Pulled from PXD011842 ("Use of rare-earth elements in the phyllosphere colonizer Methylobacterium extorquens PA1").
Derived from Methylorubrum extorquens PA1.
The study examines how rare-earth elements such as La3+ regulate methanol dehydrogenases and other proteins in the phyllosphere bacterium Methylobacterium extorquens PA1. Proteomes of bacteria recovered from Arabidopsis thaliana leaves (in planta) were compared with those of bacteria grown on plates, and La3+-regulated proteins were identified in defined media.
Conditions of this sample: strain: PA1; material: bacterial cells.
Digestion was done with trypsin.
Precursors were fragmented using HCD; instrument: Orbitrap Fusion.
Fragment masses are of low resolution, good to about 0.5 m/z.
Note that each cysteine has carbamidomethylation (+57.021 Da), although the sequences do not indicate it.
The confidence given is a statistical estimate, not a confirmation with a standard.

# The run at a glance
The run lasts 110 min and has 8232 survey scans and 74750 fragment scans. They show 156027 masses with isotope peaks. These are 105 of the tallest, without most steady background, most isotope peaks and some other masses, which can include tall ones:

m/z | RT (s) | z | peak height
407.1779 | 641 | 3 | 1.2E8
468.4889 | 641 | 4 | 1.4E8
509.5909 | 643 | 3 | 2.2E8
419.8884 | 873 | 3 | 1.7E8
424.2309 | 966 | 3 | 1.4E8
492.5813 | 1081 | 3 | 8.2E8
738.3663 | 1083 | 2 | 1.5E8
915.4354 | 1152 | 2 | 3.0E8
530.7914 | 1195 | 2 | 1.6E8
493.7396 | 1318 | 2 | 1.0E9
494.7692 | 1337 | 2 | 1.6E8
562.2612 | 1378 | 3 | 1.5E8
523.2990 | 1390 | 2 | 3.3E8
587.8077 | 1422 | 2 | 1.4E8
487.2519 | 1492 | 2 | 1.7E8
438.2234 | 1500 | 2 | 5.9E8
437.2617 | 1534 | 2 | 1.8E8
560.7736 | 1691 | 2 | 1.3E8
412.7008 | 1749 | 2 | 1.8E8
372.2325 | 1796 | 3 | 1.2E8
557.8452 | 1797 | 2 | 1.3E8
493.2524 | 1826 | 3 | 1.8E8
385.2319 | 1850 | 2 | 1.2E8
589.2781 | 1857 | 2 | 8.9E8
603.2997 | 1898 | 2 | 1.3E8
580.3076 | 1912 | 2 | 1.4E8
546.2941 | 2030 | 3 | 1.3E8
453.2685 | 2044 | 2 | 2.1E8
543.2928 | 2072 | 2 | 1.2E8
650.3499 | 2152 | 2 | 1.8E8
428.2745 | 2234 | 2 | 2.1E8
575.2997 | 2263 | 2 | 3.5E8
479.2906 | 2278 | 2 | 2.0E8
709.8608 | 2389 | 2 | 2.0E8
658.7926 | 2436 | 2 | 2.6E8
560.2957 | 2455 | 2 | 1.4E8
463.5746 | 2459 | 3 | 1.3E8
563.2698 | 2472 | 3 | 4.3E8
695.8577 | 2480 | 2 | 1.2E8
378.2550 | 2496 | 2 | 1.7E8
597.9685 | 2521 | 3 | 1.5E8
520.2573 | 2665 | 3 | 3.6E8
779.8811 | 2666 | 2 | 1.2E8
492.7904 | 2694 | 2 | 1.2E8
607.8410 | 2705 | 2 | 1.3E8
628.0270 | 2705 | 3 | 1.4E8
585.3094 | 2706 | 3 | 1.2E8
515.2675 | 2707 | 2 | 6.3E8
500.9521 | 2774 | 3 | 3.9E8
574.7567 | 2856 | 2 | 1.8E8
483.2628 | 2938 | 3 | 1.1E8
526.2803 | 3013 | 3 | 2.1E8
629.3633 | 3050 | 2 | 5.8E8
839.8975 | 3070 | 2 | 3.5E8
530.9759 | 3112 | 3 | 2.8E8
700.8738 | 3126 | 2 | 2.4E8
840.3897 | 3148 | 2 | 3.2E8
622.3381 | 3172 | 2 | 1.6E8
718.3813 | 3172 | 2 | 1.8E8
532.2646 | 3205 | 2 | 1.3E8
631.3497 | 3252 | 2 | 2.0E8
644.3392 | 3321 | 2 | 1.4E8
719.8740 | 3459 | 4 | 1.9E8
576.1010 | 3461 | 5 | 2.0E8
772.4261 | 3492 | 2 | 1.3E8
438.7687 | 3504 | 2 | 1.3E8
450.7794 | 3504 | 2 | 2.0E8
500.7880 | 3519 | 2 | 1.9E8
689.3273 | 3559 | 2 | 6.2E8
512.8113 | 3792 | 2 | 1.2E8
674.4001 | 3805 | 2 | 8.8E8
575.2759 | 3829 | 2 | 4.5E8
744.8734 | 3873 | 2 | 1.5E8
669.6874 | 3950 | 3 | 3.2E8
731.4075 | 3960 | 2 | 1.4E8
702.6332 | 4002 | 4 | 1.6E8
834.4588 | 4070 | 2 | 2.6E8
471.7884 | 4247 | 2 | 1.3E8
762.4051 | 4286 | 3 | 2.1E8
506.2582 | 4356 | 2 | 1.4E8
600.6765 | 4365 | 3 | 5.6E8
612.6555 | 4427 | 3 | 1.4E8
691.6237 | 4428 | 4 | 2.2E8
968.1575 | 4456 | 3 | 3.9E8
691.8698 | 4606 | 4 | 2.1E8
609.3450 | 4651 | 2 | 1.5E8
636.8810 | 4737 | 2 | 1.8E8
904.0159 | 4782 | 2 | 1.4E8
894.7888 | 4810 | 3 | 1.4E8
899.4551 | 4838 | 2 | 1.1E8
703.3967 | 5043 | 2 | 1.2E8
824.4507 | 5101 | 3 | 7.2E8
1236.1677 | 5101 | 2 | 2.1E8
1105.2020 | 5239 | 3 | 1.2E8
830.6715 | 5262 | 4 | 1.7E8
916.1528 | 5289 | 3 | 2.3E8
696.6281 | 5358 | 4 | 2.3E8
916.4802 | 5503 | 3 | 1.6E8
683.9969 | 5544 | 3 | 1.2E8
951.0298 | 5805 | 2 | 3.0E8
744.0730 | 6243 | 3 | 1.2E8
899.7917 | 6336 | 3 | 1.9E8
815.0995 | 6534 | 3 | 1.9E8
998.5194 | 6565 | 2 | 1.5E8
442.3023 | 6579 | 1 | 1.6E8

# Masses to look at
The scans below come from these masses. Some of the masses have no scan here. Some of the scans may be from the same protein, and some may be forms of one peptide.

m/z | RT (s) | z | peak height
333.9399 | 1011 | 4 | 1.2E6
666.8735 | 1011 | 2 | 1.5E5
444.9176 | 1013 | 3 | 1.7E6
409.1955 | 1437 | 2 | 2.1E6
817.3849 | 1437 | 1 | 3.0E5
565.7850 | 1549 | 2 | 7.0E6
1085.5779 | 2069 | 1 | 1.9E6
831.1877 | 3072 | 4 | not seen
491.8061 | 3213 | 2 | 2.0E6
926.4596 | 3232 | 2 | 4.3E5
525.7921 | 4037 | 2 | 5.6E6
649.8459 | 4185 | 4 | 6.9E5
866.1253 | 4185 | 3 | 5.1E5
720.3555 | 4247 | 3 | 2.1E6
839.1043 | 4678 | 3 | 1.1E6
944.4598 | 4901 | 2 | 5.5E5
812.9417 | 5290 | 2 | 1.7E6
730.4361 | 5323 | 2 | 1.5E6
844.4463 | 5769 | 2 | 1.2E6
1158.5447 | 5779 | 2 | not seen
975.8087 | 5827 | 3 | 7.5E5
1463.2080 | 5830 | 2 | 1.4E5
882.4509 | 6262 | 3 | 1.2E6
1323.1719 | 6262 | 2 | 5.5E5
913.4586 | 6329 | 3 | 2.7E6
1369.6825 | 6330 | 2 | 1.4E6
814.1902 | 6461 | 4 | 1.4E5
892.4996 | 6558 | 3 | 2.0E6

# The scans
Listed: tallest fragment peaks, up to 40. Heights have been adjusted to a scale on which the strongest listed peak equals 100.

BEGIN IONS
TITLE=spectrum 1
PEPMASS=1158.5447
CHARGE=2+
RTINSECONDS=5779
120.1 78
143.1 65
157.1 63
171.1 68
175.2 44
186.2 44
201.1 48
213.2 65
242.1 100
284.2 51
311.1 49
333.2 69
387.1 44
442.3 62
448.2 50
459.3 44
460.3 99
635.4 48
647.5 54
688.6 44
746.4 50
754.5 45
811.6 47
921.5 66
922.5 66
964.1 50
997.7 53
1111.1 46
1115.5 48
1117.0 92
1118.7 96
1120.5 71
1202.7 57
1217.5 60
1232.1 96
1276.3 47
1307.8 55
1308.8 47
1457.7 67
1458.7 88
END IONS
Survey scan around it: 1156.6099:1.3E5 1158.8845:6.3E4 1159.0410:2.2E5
Marked peaks: 333.2 is y2 | 448.2 is y3 | 647.5 is b7 | 746.4 is b8 | 1217.5 is b13 | 1457.7 is y13
Candidate: FLGGSGQVIGGMICDAGTFDWK (prob. 0.90)
Protein: Aminotransferase class I/II-fold pyridoxal phosphate-dependent enzyme (KEC54_17430, A0AAX3W9V1, Methylorubrum extorquens)

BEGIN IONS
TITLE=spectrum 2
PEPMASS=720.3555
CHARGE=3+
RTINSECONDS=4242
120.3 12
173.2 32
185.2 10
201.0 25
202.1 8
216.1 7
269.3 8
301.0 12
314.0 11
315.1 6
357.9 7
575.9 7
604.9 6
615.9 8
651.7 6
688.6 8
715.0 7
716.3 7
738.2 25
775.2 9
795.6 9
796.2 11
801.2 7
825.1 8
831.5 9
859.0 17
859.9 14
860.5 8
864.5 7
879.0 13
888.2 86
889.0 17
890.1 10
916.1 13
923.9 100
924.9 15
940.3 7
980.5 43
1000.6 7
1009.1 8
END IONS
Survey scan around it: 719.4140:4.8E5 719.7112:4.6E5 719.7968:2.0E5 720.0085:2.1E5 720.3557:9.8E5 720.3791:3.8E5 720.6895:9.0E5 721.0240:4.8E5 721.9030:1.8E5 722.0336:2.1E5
Marked peaks: 173.2 is a2 | 201.0 is b2 | 314.0 is b3 | 615.9 is y18^3+ | 688.6 is y12^2+ | 738.2 is y13^2+ | 775.2 is y7 | 795.6 is y14^2+ | 859.0 is y16^2+ | 879.0 is y17-18^2+ | 888.2 is y17^2+ | 923.9 is y18^2+ | 980.5 is y19^2+
Candidate: SLLAGGADVLAWDDNAGSRDR (prob. 0.90)
Protein: UDP-N-acetylmuramoylalanine--D-glutamate ligase (murD, B7KU71, Methylorubrum extorquens)

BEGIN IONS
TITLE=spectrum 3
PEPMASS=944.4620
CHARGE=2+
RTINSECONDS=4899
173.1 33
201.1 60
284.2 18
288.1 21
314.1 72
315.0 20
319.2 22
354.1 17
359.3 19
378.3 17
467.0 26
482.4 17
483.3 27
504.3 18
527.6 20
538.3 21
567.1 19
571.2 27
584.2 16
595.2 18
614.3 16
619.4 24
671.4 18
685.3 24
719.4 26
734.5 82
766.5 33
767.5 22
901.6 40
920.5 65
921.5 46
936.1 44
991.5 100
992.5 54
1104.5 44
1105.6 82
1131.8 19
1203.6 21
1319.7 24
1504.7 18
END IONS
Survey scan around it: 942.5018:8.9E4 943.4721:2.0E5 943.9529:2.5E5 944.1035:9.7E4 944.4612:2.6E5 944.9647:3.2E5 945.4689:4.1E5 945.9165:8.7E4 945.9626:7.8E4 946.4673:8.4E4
Against scan 2, this peptide measures about 271.14 Da lighter. The peaks in common include scan 2's b2 and b3. Shifted by that mass: scan 2's y7 to 504.3 (y5 here).
Marked peaks: 173.1 is a2 | 201.1 is b2 | 314.1 is b3 | 319.2 is y3 | 504.3 is y5 | 619.4 is y6 | 685.3 is b8 | 734.5 is y7 | 766.5 is b9-18 | 920.5 is y8 | 921.5 is y8 isotope | 991.5 is y9 | 992.5 is y9 isotope | 1104.5 is y10 | 1203.6 is y11
Candidate: SLLAGGADVLAWDDNAGSR (prob. 0.99)
Protein: UDP-N-acetylmuramoylalanine--D-glutamate ligase (murD, B7KU71, Methylorubrum extorquens)

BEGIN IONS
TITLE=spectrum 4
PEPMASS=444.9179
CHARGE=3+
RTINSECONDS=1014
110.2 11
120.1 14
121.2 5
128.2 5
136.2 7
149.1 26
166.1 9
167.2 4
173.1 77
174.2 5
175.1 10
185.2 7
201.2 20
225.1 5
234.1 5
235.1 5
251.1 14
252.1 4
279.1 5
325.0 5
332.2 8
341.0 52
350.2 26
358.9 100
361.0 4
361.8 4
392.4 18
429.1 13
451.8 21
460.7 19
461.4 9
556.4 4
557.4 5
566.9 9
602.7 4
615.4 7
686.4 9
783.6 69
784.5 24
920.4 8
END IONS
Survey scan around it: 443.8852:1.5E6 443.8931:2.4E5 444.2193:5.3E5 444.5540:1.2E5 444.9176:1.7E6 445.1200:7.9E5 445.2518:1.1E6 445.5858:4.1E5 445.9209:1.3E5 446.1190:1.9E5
Marked peaks: 110.2 is immonium H | 173.1 is a2 | 175.1 is y1 | 201.2 is b2 | 392.4 is y7^2+ | 451.8 is b9-18^2+ or y8-18^2+ | 460.7 is y8^2+ or b9^2+ | 566.9 is y10^2+ | 615.4 is y5 | 686.4 is y6 | 783.6 is y7 | 784.5 is y7 isotope | 920.4 is y8 or b9
Candidate: SLVIHPATTTHR (prob. 0.99)
Protein: Aminotransferase class I/II-fold pyridoxal phosphate-dependent enzyme (KEC54_17430, A0AAX3W9V1, Methylorubrum extorquens)

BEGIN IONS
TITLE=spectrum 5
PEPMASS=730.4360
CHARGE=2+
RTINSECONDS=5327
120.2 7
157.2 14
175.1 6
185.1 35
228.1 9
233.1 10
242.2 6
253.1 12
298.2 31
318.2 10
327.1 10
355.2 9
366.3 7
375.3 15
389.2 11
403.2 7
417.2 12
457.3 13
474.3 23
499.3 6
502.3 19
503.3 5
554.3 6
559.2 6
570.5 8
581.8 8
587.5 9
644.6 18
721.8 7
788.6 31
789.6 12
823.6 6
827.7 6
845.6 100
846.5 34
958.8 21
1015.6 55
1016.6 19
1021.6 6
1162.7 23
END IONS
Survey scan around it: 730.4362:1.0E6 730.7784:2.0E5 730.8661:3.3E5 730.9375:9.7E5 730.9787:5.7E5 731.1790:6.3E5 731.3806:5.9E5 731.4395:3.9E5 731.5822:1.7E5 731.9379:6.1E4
Marked peaks: 120.2 is immonium F | 157.2 is a2 or y1-18 | 175.1 is y1 | 185.1 is b2 | 298.2 is b3 | 366.3 is y7^2+ | 375.3 is y3 | 417.2 is a4 | 457.3 is y4-17 | 474.3 is y4 | 499.3 is y11-18^2+ | 502.3 is b5 | 503.3 is b5 isotope | 581.8 is y12^2+ | 587.5 is y5 | 788.6 is y8 | 789.6 is y8 isotope | 845.6 is y9 | 846.5 is y9 isotope | 958.8 is y10 | 1015.6 is y11 | 1016.6 is y11 isotope | 1162.7 is y12
Candidate: LALFGLGGSGLVTVR (prob. 0.99)
Protein: UDP-N-acetylmuramoylalanine--D-glutamate ligase (murD, B7KU71, Methylorubrum extorquens)

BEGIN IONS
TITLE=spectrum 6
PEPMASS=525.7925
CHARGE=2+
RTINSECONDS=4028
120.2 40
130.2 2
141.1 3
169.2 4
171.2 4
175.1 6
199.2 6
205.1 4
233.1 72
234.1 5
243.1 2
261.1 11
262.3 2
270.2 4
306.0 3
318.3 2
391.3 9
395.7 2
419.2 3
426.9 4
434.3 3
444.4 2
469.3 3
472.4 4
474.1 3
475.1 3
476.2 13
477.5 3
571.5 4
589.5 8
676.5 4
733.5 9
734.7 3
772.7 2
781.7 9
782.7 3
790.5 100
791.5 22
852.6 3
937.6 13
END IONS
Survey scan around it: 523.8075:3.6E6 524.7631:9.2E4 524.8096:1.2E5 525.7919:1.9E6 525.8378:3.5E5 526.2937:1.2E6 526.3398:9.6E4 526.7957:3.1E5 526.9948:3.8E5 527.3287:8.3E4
Marked peaks: 120.2 is immonium F | 175.1 is y1 | 233.1 is a2 | 243.1 is b2-18 | 261.1 is b2 | 306.0 is y2 | 318.3 is b3 | 419.2 is y3 | 434.3 is a5 | 444.4 is b5-18 | 469.3 is y9^2+ | 476.2 is y4 | 571.5 is y5-18 | 589.5 is y5 | 676.5 is y6 | 733.5 is y7 | 734.7 is y7 isotope | 790.5 is y8 | 791.5 is y8 isotope | 937.6 is y9
Candidate: LFGGSLGLMR (prob. 0.99)
Protein: Aminotransferase class I/II-fold pyridoxal phosphate-dependent enzyme (KEC54_17430, A0AAX3W9V1, Methylorubrum extorquens)

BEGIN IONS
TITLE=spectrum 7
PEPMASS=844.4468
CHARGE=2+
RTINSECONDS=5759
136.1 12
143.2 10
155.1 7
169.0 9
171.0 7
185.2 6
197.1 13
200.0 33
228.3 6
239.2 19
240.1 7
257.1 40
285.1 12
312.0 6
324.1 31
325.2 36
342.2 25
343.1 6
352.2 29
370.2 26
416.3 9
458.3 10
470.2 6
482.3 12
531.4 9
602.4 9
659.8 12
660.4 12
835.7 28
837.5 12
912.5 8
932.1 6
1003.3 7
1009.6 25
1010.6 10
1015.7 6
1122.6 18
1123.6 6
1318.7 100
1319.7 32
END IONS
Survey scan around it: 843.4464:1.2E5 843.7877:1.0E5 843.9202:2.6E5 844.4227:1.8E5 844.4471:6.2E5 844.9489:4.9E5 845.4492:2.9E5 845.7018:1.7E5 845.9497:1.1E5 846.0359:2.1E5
Marked peaks: 200.0 is b2 | 239.2 is b3-18 | 257.1 is b3 | 342.2 is a4 | 352.2 is b4-18 | 370.2 is b4 | 482.3 is y3 | 602.4 is y10-18^2+ | 659.8 is y11^2+ | 835.7 is parent-18^2+ | 837.5 is y6 | 1009.6 is y8 | 1010.6 is y8 isotope | 1122.6 is y9 | 1123.6 is y9 isotope | 1318.7 is y11 | 1319.7 is y11 isotope
Candidate: QAGIPVIGDIEIFCR (prob. 0.99)
Protein: a variant or close relative of UDP-N-acetylmuramoylalanine--D-glutamate ligase (murD, B7KU71, Methylorubrum extorquens)

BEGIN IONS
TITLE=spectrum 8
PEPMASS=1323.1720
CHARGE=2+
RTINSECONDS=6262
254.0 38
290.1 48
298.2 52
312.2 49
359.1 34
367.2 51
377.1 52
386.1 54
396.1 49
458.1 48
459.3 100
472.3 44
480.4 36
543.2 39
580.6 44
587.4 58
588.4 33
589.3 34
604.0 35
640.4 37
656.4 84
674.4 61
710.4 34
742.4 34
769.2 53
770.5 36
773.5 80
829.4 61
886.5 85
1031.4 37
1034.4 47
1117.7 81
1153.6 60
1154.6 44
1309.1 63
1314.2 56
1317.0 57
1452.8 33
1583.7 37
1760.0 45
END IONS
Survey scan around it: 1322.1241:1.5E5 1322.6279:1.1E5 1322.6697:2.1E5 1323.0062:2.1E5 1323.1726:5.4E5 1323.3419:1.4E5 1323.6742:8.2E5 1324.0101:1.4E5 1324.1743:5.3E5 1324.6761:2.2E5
Marked peaks: 298.2 is b3 | 459.3 is y5 | 587.4 is b5 | 656.4 is b6-18 | 674.4 is b6 | 886.5 is b8 | 1117.7 is y11 | 1314.2 is parent-18^2+ | 1760.0 is y17
Candidate: AIICESIVNPCATVMDIEGIAAVAK (prob. 0.90)
Protein: Aminotransferase class I/II-fold pyridoxal phosphate-dependent enzyme (KEC54_17430, A0AAX3W9V1, Methylorubrum extorquens)

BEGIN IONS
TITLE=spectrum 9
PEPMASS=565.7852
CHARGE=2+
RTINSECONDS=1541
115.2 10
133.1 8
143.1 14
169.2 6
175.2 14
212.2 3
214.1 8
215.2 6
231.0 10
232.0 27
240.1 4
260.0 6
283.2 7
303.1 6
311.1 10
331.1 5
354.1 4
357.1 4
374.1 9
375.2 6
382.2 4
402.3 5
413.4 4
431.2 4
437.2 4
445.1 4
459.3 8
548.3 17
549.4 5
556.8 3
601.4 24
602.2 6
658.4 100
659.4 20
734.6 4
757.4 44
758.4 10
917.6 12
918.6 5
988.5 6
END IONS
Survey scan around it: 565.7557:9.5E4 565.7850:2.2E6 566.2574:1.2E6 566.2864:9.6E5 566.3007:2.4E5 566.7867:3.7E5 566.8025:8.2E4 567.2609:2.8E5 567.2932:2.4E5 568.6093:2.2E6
Marked peaks: 115.2 is a2 | 143.1 is b2 | 175.2 is y1 | 214.1 is b3 | 374.1 is b4 | 375.2 is y3 | 459.3 is y8^2+ | 556.8 is parent-18^2+ | 601.4 is y5 | 602.2 is y5 isotope | 658.4 is y6 | 659.4 is y6 isotope | 757.4 is y7 | 758.4 is y7 isotope | 917.6 is y8 | 918.6 is y8 isotope | 988.5 is y9
Candidate: AAACVGPETVR (prob. 0.99)
Protein: Aminotransferase class I/II-fold pyridoxal phosphate-dependent enzyme (KEC54_17430, A0AAX3W9V1, Methylorubrum extorquens)

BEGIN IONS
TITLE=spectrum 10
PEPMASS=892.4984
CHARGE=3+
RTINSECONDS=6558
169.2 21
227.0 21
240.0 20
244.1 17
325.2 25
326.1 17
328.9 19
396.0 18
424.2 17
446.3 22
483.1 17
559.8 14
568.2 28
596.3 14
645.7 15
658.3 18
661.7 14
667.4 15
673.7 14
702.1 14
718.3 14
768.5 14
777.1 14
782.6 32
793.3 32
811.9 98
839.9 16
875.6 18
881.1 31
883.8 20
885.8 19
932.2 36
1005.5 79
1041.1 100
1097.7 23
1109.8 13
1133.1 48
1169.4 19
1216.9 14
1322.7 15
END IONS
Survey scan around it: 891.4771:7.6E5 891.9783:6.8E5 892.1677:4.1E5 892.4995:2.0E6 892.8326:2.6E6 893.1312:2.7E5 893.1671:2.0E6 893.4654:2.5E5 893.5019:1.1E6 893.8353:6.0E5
Marked peaks: 244.1 is b3 | 446.3 is y4 | 483.1 is b6 | 568.2 is a7 | 596.3 is b7 | 661.7 is y12^2+ | 667.4 is b8 | 782.6 is y14^2+ | 811.9 is y23^3+ | 839.9 is y15^2+ | 1005.5 is y18^2+ | 1041.1 is y19^2+ | 1109.8 is y10 | 1133.1 is y21^2+ | 1216.9 is y23^2+
Candidate: GGEPAALAFIANLELVSHLVNIGEIK (prob. 0.99)
Protein: Aminotransferase class I/II-fold pyridoxal phosphate-dependent enzyme (KEC54_17430, A0AAX3W9V1, Methylorubrum extorquens)

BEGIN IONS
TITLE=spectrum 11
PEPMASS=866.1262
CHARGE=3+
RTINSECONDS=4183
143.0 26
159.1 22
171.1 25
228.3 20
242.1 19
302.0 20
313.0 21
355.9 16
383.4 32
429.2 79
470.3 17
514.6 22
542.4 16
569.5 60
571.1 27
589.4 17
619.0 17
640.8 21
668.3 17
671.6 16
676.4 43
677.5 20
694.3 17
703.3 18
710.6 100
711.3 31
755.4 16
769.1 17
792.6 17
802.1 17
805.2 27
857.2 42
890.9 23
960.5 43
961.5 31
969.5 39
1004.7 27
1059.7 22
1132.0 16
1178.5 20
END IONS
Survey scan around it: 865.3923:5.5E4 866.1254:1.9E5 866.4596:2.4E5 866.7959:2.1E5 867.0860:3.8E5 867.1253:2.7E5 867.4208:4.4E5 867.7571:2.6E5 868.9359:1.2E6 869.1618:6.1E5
Marked peaks: 143.0 is a2 | 159.1 is immonium W | 171.1 is b2 | 242.1 is b3 | 313.0 is b4 | 355.9 is y7^2+ | 429.2 is y4 | 542.4 is y5 | 569.5 is b11^2+ | 589.4 is b6 | 619.0 is b12^2+ | 676.4 is b13^2+ | 710.6 is y7 | 960.5 is y9 | 961.5 is y9 isotope | 969.5 is b9 | 1004.7 is y18^2+ | 1059.7 is y10 | 1178.5 is y21^2+
Candidate: AVAAYLKDHPAVDWVSYPALPGQK (prob. 0.99)
Protein: Aminotransferase class I/II-fold pyridoxal phosphate-dependent enzyme (KEC54_17430, A0AAX3W9V1, Methylorubrum extorquens)

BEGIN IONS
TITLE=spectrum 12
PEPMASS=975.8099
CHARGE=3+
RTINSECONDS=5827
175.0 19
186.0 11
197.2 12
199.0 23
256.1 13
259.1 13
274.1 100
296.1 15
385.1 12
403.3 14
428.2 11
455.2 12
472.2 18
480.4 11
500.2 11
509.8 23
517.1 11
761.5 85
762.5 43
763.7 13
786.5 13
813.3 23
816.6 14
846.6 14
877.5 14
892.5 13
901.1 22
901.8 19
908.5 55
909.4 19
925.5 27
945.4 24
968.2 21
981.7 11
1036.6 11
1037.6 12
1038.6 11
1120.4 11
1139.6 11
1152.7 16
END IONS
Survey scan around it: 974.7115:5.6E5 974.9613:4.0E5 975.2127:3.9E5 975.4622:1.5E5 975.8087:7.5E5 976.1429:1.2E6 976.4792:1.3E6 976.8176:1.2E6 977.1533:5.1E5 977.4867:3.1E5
Marked peaks: 175.0 is y1 | 274.1 is y2 | 403.3 is y3 | 428.2 is b5-18 | 517.1 is b6 | 761.5 is y6 | 762.5 is y6 isotope | 901.1 is y15^2+ | 908.5 is y7 | 909.4 is y7 isotope | 925.5 is b10 | 945.4 is b19^2+ | 1036.6 is y8
Candidate: ASGTEAPVVLLSPACASYDQFPNFEVR (prob. 0.90)
Protein: UDP-N-acetylmuramoylalanine--D-glutamate ligase (murD, B7KU71, Methylorubrum extorquens)

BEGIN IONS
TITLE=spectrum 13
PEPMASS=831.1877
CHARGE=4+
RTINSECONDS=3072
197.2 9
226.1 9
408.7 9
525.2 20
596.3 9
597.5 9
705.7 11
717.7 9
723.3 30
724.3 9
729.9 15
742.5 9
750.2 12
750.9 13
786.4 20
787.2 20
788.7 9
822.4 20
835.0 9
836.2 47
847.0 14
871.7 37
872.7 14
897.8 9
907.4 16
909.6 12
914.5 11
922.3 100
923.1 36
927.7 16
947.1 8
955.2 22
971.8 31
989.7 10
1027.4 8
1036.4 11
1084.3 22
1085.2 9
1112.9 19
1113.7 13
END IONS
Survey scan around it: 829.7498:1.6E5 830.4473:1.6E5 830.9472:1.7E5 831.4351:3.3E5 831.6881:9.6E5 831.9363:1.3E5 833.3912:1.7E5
Marked peaks: no ion series assigned
Candidate: unassigned

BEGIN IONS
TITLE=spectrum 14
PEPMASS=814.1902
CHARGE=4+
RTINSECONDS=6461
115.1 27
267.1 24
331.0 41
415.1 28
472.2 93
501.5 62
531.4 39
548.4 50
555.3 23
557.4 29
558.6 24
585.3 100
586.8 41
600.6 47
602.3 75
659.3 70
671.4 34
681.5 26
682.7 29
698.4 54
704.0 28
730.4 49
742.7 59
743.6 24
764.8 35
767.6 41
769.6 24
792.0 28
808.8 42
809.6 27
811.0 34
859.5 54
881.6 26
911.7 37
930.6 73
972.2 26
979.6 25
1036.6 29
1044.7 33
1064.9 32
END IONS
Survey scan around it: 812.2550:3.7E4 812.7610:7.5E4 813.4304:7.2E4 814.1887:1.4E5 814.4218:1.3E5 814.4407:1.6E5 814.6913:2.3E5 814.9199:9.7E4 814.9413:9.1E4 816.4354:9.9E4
Marked peaks: 501.5 is y5 | 555.3 is y17^3+ | 600.6 is y6 | 671.4 is y7 | 681.5 is b8 | 742.7 is y8 | 743.6 is y8 isotope | 881.6 is a10 | 1044.7 is y21^2+ | 1064.9 is b22^2+
Candidate: GPDGAVIAEVSGIQALLGDHNLQNAAAAVAAAIR (prob. 0.60) / another sequence or form (prob. 0.40)
Protein: UDP-N-acetylmuramoylalanine--D-glutamate ligase (murD, B7KU71, Methylorubrum extorquens), if the peptide is right

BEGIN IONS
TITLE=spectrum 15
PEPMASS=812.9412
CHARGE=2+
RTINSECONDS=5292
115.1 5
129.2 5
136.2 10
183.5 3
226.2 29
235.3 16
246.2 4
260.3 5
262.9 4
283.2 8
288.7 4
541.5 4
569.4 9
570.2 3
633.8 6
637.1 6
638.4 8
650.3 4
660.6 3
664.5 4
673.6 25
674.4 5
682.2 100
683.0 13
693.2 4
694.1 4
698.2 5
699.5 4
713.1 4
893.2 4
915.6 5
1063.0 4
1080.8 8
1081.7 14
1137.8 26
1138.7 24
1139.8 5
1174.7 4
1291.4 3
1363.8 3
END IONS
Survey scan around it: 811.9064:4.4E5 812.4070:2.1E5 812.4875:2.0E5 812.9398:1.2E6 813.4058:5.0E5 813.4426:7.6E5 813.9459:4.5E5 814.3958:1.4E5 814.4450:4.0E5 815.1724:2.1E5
Marked peaks: 129.2 is y1-18 | 235.3 is a2 | 246.2 is b2-17 | 260.3 is y2 | 569.4 is y11^2+ | 633.8 is y12^2+ | 682.2 is y13^2+ | 699.5 is b7 | 1080.8 is y10 | 1137.8 is y11
Candidate: YVPQGPGSIFTFALK (prob. 0.90)
Protein: Aminotransferase class I/II-fold pyridoxal phosphate-dependent enzyme (KEC54_17430, A0AAX3W9V1, Methylorubrum extorquens)

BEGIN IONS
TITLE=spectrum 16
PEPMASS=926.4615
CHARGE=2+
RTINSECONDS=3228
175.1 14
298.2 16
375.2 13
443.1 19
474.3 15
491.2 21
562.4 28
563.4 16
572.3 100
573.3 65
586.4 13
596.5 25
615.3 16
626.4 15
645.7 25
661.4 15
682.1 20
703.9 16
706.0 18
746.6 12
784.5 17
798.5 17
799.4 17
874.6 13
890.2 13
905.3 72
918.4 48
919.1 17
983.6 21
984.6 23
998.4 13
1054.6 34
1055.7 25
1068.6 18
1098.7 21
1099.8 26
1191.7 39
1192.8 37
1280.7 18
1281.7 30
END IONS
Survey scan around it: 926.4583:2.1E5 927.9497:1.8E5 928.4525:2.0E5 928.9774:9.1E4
Marked peaks: 175.1 is y1 | 474.3 is b4-17 | 491.2 is b4 | 562.4 is b5 | 572.3 is y6 | 596.5 is y13^2+ | 661.4 is b6 | 784.5 is y8 | 798.5 is b7 | 918.4 is parent-17^2+ | 983.6 is y11 | 1054.6 is y12 | 1055.7 is y12 isotope | 1068.6 is b11 | 1191.7 is y13 | 1192.8 is y13 isotope | 1280.7 is b13
Candidate: [+43.0058]-FATQAVHAGAAPDPATGAR (prob. 0.30) / another sequence or form (prob. 0.70)
Protein: Aminotransferase class I/II-fold pyridoxal phosphate-dependent enzyme (KEC54_17430, A0AAX3W9V1, Methylorubrum extorquens), if the peptide is right

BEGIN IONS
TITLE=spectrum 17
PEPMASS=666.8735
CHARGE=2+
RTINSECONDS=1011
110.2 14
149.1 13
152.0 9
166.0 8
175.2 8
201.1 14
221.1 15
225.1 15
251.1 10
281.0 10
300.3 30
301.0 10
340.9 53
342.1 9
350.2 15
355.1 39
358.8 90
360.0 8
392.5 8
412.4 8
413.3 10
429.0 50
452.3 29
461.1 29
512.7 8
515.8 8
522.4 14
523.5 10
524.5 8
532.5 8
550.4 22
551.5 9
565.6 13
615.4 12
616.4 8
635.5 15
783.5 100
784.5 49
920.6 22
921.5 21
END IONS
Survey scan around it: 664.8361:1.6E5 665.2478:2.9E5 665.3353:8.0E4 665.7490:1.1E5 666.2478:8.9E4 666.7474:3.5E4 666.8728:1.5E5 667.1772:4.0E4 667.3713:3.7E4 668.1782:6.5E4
Same neutral mass as scan 4, in a different charge state and at about the same time. Recurring here: that scan's b2, y1, y5, y7 and y7^2+.
Marked peaks: 110.2 is immonium H | 175.2 is y1 | 201.1 is b2 | 300.3 is b3 | 392.5 is y7^2+ | 413.3 is y3 or b4 | 461.1 is y8^2+ or b9^2+ | 522.4 is a5 | 532.5 is b5-18 | 550.4 is b5 | 551.5 is b5 isotope | 615.4 is y5 | 783.5 is y7 | 784.5 is y7 isotope | 920.6 is b9 or y8
Candidate: SLVIHPATTTHR (prob. 0.99)
Protein: Aminotransferase class I/II-fold pyridoxal phosphate-dependent enzyme (KEC54_17430, A0AAX3W9V1, Methylorubrum extorquens)

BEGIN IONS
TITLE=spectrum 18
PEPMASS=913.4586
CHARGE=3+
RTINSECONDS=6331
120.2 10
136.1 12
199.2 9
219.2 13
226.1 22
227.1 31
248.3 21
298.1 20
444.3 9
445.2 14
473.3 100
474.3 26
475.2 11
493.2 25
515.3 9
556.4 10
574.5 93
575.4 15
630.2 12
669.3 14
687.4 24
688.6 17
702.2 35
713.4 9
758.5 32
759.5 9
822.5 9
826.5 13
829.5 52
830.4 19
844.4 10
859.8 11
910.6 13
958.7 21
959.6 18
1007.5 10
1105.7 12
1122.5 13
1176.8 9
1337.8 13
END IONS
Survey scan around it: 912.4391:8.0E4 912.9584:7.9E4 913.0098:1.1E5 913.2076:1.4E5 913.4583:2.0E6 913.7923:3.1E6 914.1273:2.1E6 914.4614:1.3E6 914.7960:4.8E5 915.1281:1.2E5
Marked peaks: 120.2 is immonium F | 136.1 is immonium Y | 248.3 is y2 | 473.3 is y4 | 474.3 is y4 isotope | 493.2 is b4 | 556.4 is y5-18 | 574.5 is y5 | 575.4 is y5 isotope | 669.3 is b12^2+ or y6-18 | 687.4 is y6 | 702.2 is y13^2+ | 758.5 is y7 | 759.5 is y7 isotope | 829.5 is y8 | 830.4 is y8 isotope | 958.7 is y9 | 1007.5 is b9 | 1105.7 is y10 | 1122.5 is b10 | 1176.8 is y11
Candidate: YDLTPQFAADLTPEAFEAAITPQTK (prob. 0.99)
Protein: Aminotransferase class I/II-fold pyridoxal phosphate-dependent enzyme (KEC54_17430, A0AAX3W9V1, Methylorubrum extorquens)

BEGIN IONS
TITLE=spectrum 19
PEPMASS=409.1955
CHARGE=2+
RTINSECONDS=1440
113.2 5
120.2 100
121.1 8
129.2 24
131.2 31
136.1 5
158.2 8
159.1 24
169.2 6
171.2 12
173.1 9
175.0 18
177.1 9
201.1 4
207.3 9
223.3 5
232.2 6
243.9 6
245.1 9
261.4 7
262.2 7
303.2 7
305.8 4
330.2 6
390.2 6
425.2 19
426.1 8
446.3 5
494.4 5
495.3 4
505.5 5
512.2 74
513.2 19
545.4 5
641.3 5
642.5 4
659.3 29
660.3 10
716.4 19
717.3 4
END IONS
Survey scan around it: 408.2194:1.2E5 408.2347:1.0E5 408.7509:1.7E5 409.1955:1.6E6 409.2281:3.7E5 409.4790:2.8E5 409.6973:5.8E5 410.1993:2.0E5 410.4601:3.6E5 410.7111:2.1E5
Marked peaks: 120.2 is immonium F | 131.2 is a2 | 136.1 is immonium Y | 159.1 is b2 | 175.0 is y1 | 245.1 is y2-17 | 262.2 is y2 | 330.2 is y5^2+ | 425.2 is y3 | 512.2 is y4 | 513.2 is y4 isotope | 641.3 is y5-18 | 659.3 is y5 | 660.3 is y5 isotope | 716.4 is y6 | 717.3 is y6 isotope
Candidate: TGFSYSR (prob. 0.99)
Protein: Aminotransferase class I/II-fold pyridoxal phosphate-dependent enzyme (KEC54_17430, A0AAX3W9V1, Methylorubrum extorquens)

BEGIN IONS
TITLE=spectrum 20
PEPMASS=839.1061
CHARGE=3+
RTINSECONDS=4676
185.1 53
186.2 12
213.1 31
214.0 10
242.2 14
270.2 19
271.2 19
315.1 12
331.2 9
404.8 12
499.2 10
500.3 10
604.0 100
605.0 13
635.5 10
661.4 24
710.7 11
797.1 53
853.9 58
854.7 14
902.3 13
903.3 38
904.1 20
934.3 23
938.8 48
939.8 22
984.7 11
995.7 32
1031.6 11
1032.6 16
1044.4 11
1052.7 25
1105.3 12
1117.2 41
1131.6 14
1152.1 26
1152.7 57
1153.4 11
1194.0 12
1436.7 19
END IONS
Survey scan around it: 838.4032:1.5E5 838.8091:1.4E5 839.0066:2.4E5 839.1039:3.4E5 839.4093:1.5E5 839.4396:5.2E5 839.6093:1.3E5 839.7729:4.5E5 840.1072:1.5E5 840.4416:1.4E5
Marked peaks: 185.1 is a2 | 213.1 is b2 | 331.2 is y2 | 499.2 is a6 | 604.0 is y10^2+ | 661.4 is y11^2+ | 797.1 is y14^2+ | 853.9 is y15^2+ | 903.3 is y16^2+ | 938.8 is y17^2+ | 1052.7 is y19^2+ | 1152.1 is y22^2+ | 1436.7 is y12
Candidate: LVAGADLAVIGVDDPYCAAIAERR (prob. 0.90)
Protein: UDP-N-acetylmuramoylalanine--D-glutamate ligase (murD, B7KU71, Methylorubrum extorquens)

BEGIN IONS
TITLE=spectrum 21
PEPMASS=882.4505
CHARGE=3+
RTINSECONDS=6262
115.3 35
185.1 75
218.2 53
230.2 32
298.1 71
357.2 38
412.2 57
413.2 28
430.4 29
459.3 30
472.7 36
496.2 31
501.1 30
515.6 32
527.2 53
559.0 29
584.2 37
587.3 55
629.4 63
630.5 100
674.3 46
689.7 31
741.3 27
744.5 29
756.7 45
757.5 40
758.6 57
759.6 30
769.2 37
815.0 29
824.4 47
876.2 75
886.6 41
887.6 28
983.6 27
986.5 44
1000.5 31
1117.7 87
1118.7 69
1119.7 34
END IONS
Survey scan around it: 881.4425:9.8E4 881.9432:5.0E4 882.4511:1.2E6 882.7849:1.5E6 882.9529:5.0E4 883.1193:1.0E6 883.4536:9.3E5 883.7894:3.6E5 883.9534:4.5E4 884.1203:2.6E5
Same neutral mass as scan 8, in a different charge state and at about the same time. The peaks in common include scan 8's b3, b5, b6, b8, y5 and y11.
Marked peaks: 185.1 is b2 | 218.2 is y2 | 298.1 is b3 | 430.4 is a4 | 459.3 is y5 | 501.1 is b9^2+ | 587.3 is b5 | 629.4 is y7 | 674.3 is b6 | 741.3 is y8-17 | 758.6 is y8 | 759.6 is y8 isotope | 886.6 is b8 | 887.6 is b8 isotope | 983.6 is b9-17 | 986.5 is y10 or y19^2+ | 1000.5 is b9 | 1117.7 is y11 | 1118.7 is y11 isotope
Candidate: AIICESIVNPCATVMDIEGIAAVAK (prob. 0.99)
Protein: Aminotransferase class I/II-fold pyridoxal phosphate-dependent enzyme (KEC54_17430, A0AAX3W9V1, Methylorubrum extorquens)

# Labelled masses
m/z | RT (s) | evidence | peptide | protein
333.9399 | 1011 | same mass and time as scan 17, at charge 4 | SLVIHPATTTHR | Aminotransferase class I/II-fold pyridoxal phosphate-dependent enzyme (A0AAX3W9V1)
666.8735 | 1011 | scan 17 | SLVIHPATTTHR | Aminotransferase class I/II-fold pyridoxal phosphate-dependent enzyme (A0AAX3W9V1)
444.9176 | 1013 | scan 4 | SLVIHPATTTHR | Aminotransferase class I/II-fold pyridoxal phosphate-dependent enzyme (A0AAX3W9V1)
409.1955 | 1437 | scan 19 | TGFSYSR | Aminotransferase class I/II-fold pyridoxal phosphate-dependent enzyme (A0AAX3W9V1)
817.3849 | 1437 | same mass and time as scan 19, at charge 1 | TGFSYSR | Aminotransferase class I/II-fold pyridoxal phosphate-dependent enzyme (A0AAX3W9V1)
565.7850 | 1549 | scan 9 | AAACVGPETVR | Aminotransferase class I/II-fold pyridoxal phosphate-dependent enzyme (A0AAX3W9V1)
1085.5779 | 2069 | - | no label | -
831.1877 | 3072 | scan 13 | no label | -
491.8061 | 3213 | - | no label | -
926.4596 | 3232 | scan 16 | [+43.0058]-FATQAVHAGAAPDPATGAR (only a guess) | Aminotransferase class I/II-fold pyridoxal phosphate-dependent enzyme (A0AAX3W9V1), if the peptide is right
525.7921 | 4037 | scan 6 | LFGGSLGLMR | Aminotransferase class I/II-fold pyridoxal phosphate-dependent enzyme (A0AAX3W9V1)
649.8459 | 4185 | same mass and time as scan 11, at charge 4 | AVAAYLKDHPAVDWVSYPALPGQK | Aminotransferase class I/II-fold pyridoxal phosphate-dependent enzyme (A0AAX3W9V1)
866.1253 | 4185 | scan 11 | AVAAYLKDHPAVDWVSYPALPGQK | Aminotransferase class I/II-fold pyridoxal phosphate-dependent enzyme (A0AAX3W9V1)
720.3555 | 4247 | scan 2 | SLLAGGADVLAWDDNAGSRDR | murD
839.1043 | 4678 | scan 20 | LVAGADLAVIGVDDPYCAAIAERR | murD
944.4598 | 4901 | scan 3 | SLLAGGADVLAWDDNAGSR | murD
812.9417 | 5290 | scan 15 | YVPQGPGSIFTFALK | Aminotransferase class I/II-fold pyridoxal phosphate-dependent enzyme (A0AAX3W9V1)
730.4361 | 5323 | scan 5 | LALFGLGGSGLVTVR | murD
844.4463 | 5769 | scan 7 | QAGIPVIGDIEIFCR | a variant or close relative of murD
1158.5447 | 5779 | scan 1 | FLGGSGQVIGGMICDAGTFDWK | Aminotransferase class I/II-fold pyridoxal phosphate-dependent enzyme (A0AAX3W9V1)
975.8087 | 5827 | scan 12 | ASGTEAPVVLLSPACASYDQFPNFEVR | murD
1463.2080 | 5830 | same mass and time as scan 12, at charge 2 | ASGTEAPVVLLSPACASYDQFPNFEVR | murD
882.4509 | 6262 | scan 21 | AIICESIVNPCATVMDIEGIAAVAK | Aminotransferase class I/II-fold pyridoxal phosphate-dependent enzyme (A0AAX3W9V1)
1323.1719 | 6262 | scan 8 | AIICESIVNPCATVMDIEGIAAVAK | Aminotransferase class I/II-fold pyridoxal phosphate-dependent enzyme (A0AAX3W9V1)
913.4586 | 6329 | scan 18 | YDLTPQFAADLTPEAFEAAITPQTK | Aminotransferase class I/II-fold pyridoxal phosphate-dependent enzyme (A0AAX3W9V1)
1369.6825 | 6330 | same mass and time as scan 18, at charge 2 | YDLTPQFAADLTPEAFEAAITPQTK | Aminotransferase class I/II-fold pyridoxal phosphate-dependent enzyme (A0AAX3W9V1)
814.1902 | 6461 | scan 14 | GPDGAVIAEVSGIQALLGDHNLQNAAAAVAAAIR (uncertain) | murD, if the peptide is right
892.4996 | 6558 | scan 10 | GGEPAALAFIANLELVSHLVNIGEIK | Aminotransferase class I/II-fold pyridoxal phosphate-dependent enzyme (A0AAX3W9V1)

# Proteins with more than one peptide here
- Scans 1, 4, 6, 8, 9, 10, 11, 15, 17, 18, 19 and 21: 10 peptides of Aminotransferase class I/II-fold pyridoxal phosphate-dependent enzyme (KEC54_17430, A0AAX3W9V1, Methylorubrum extorquens). These scans cover residues 55-61, 113-122, 128-177, 212-233, 307-330, 338-390 and 398-408 of its 435 residues. Scan 16 may belong here too.
- Scans 2, 3, 5, 7, 12 and 20: 6 peptides of UDP-N-acetylmuramoylalanine--D-glutamate ligase (murD, B7KU71, Methylorubrum extorquens) or of its close relatives. Scan 14 may belong here too.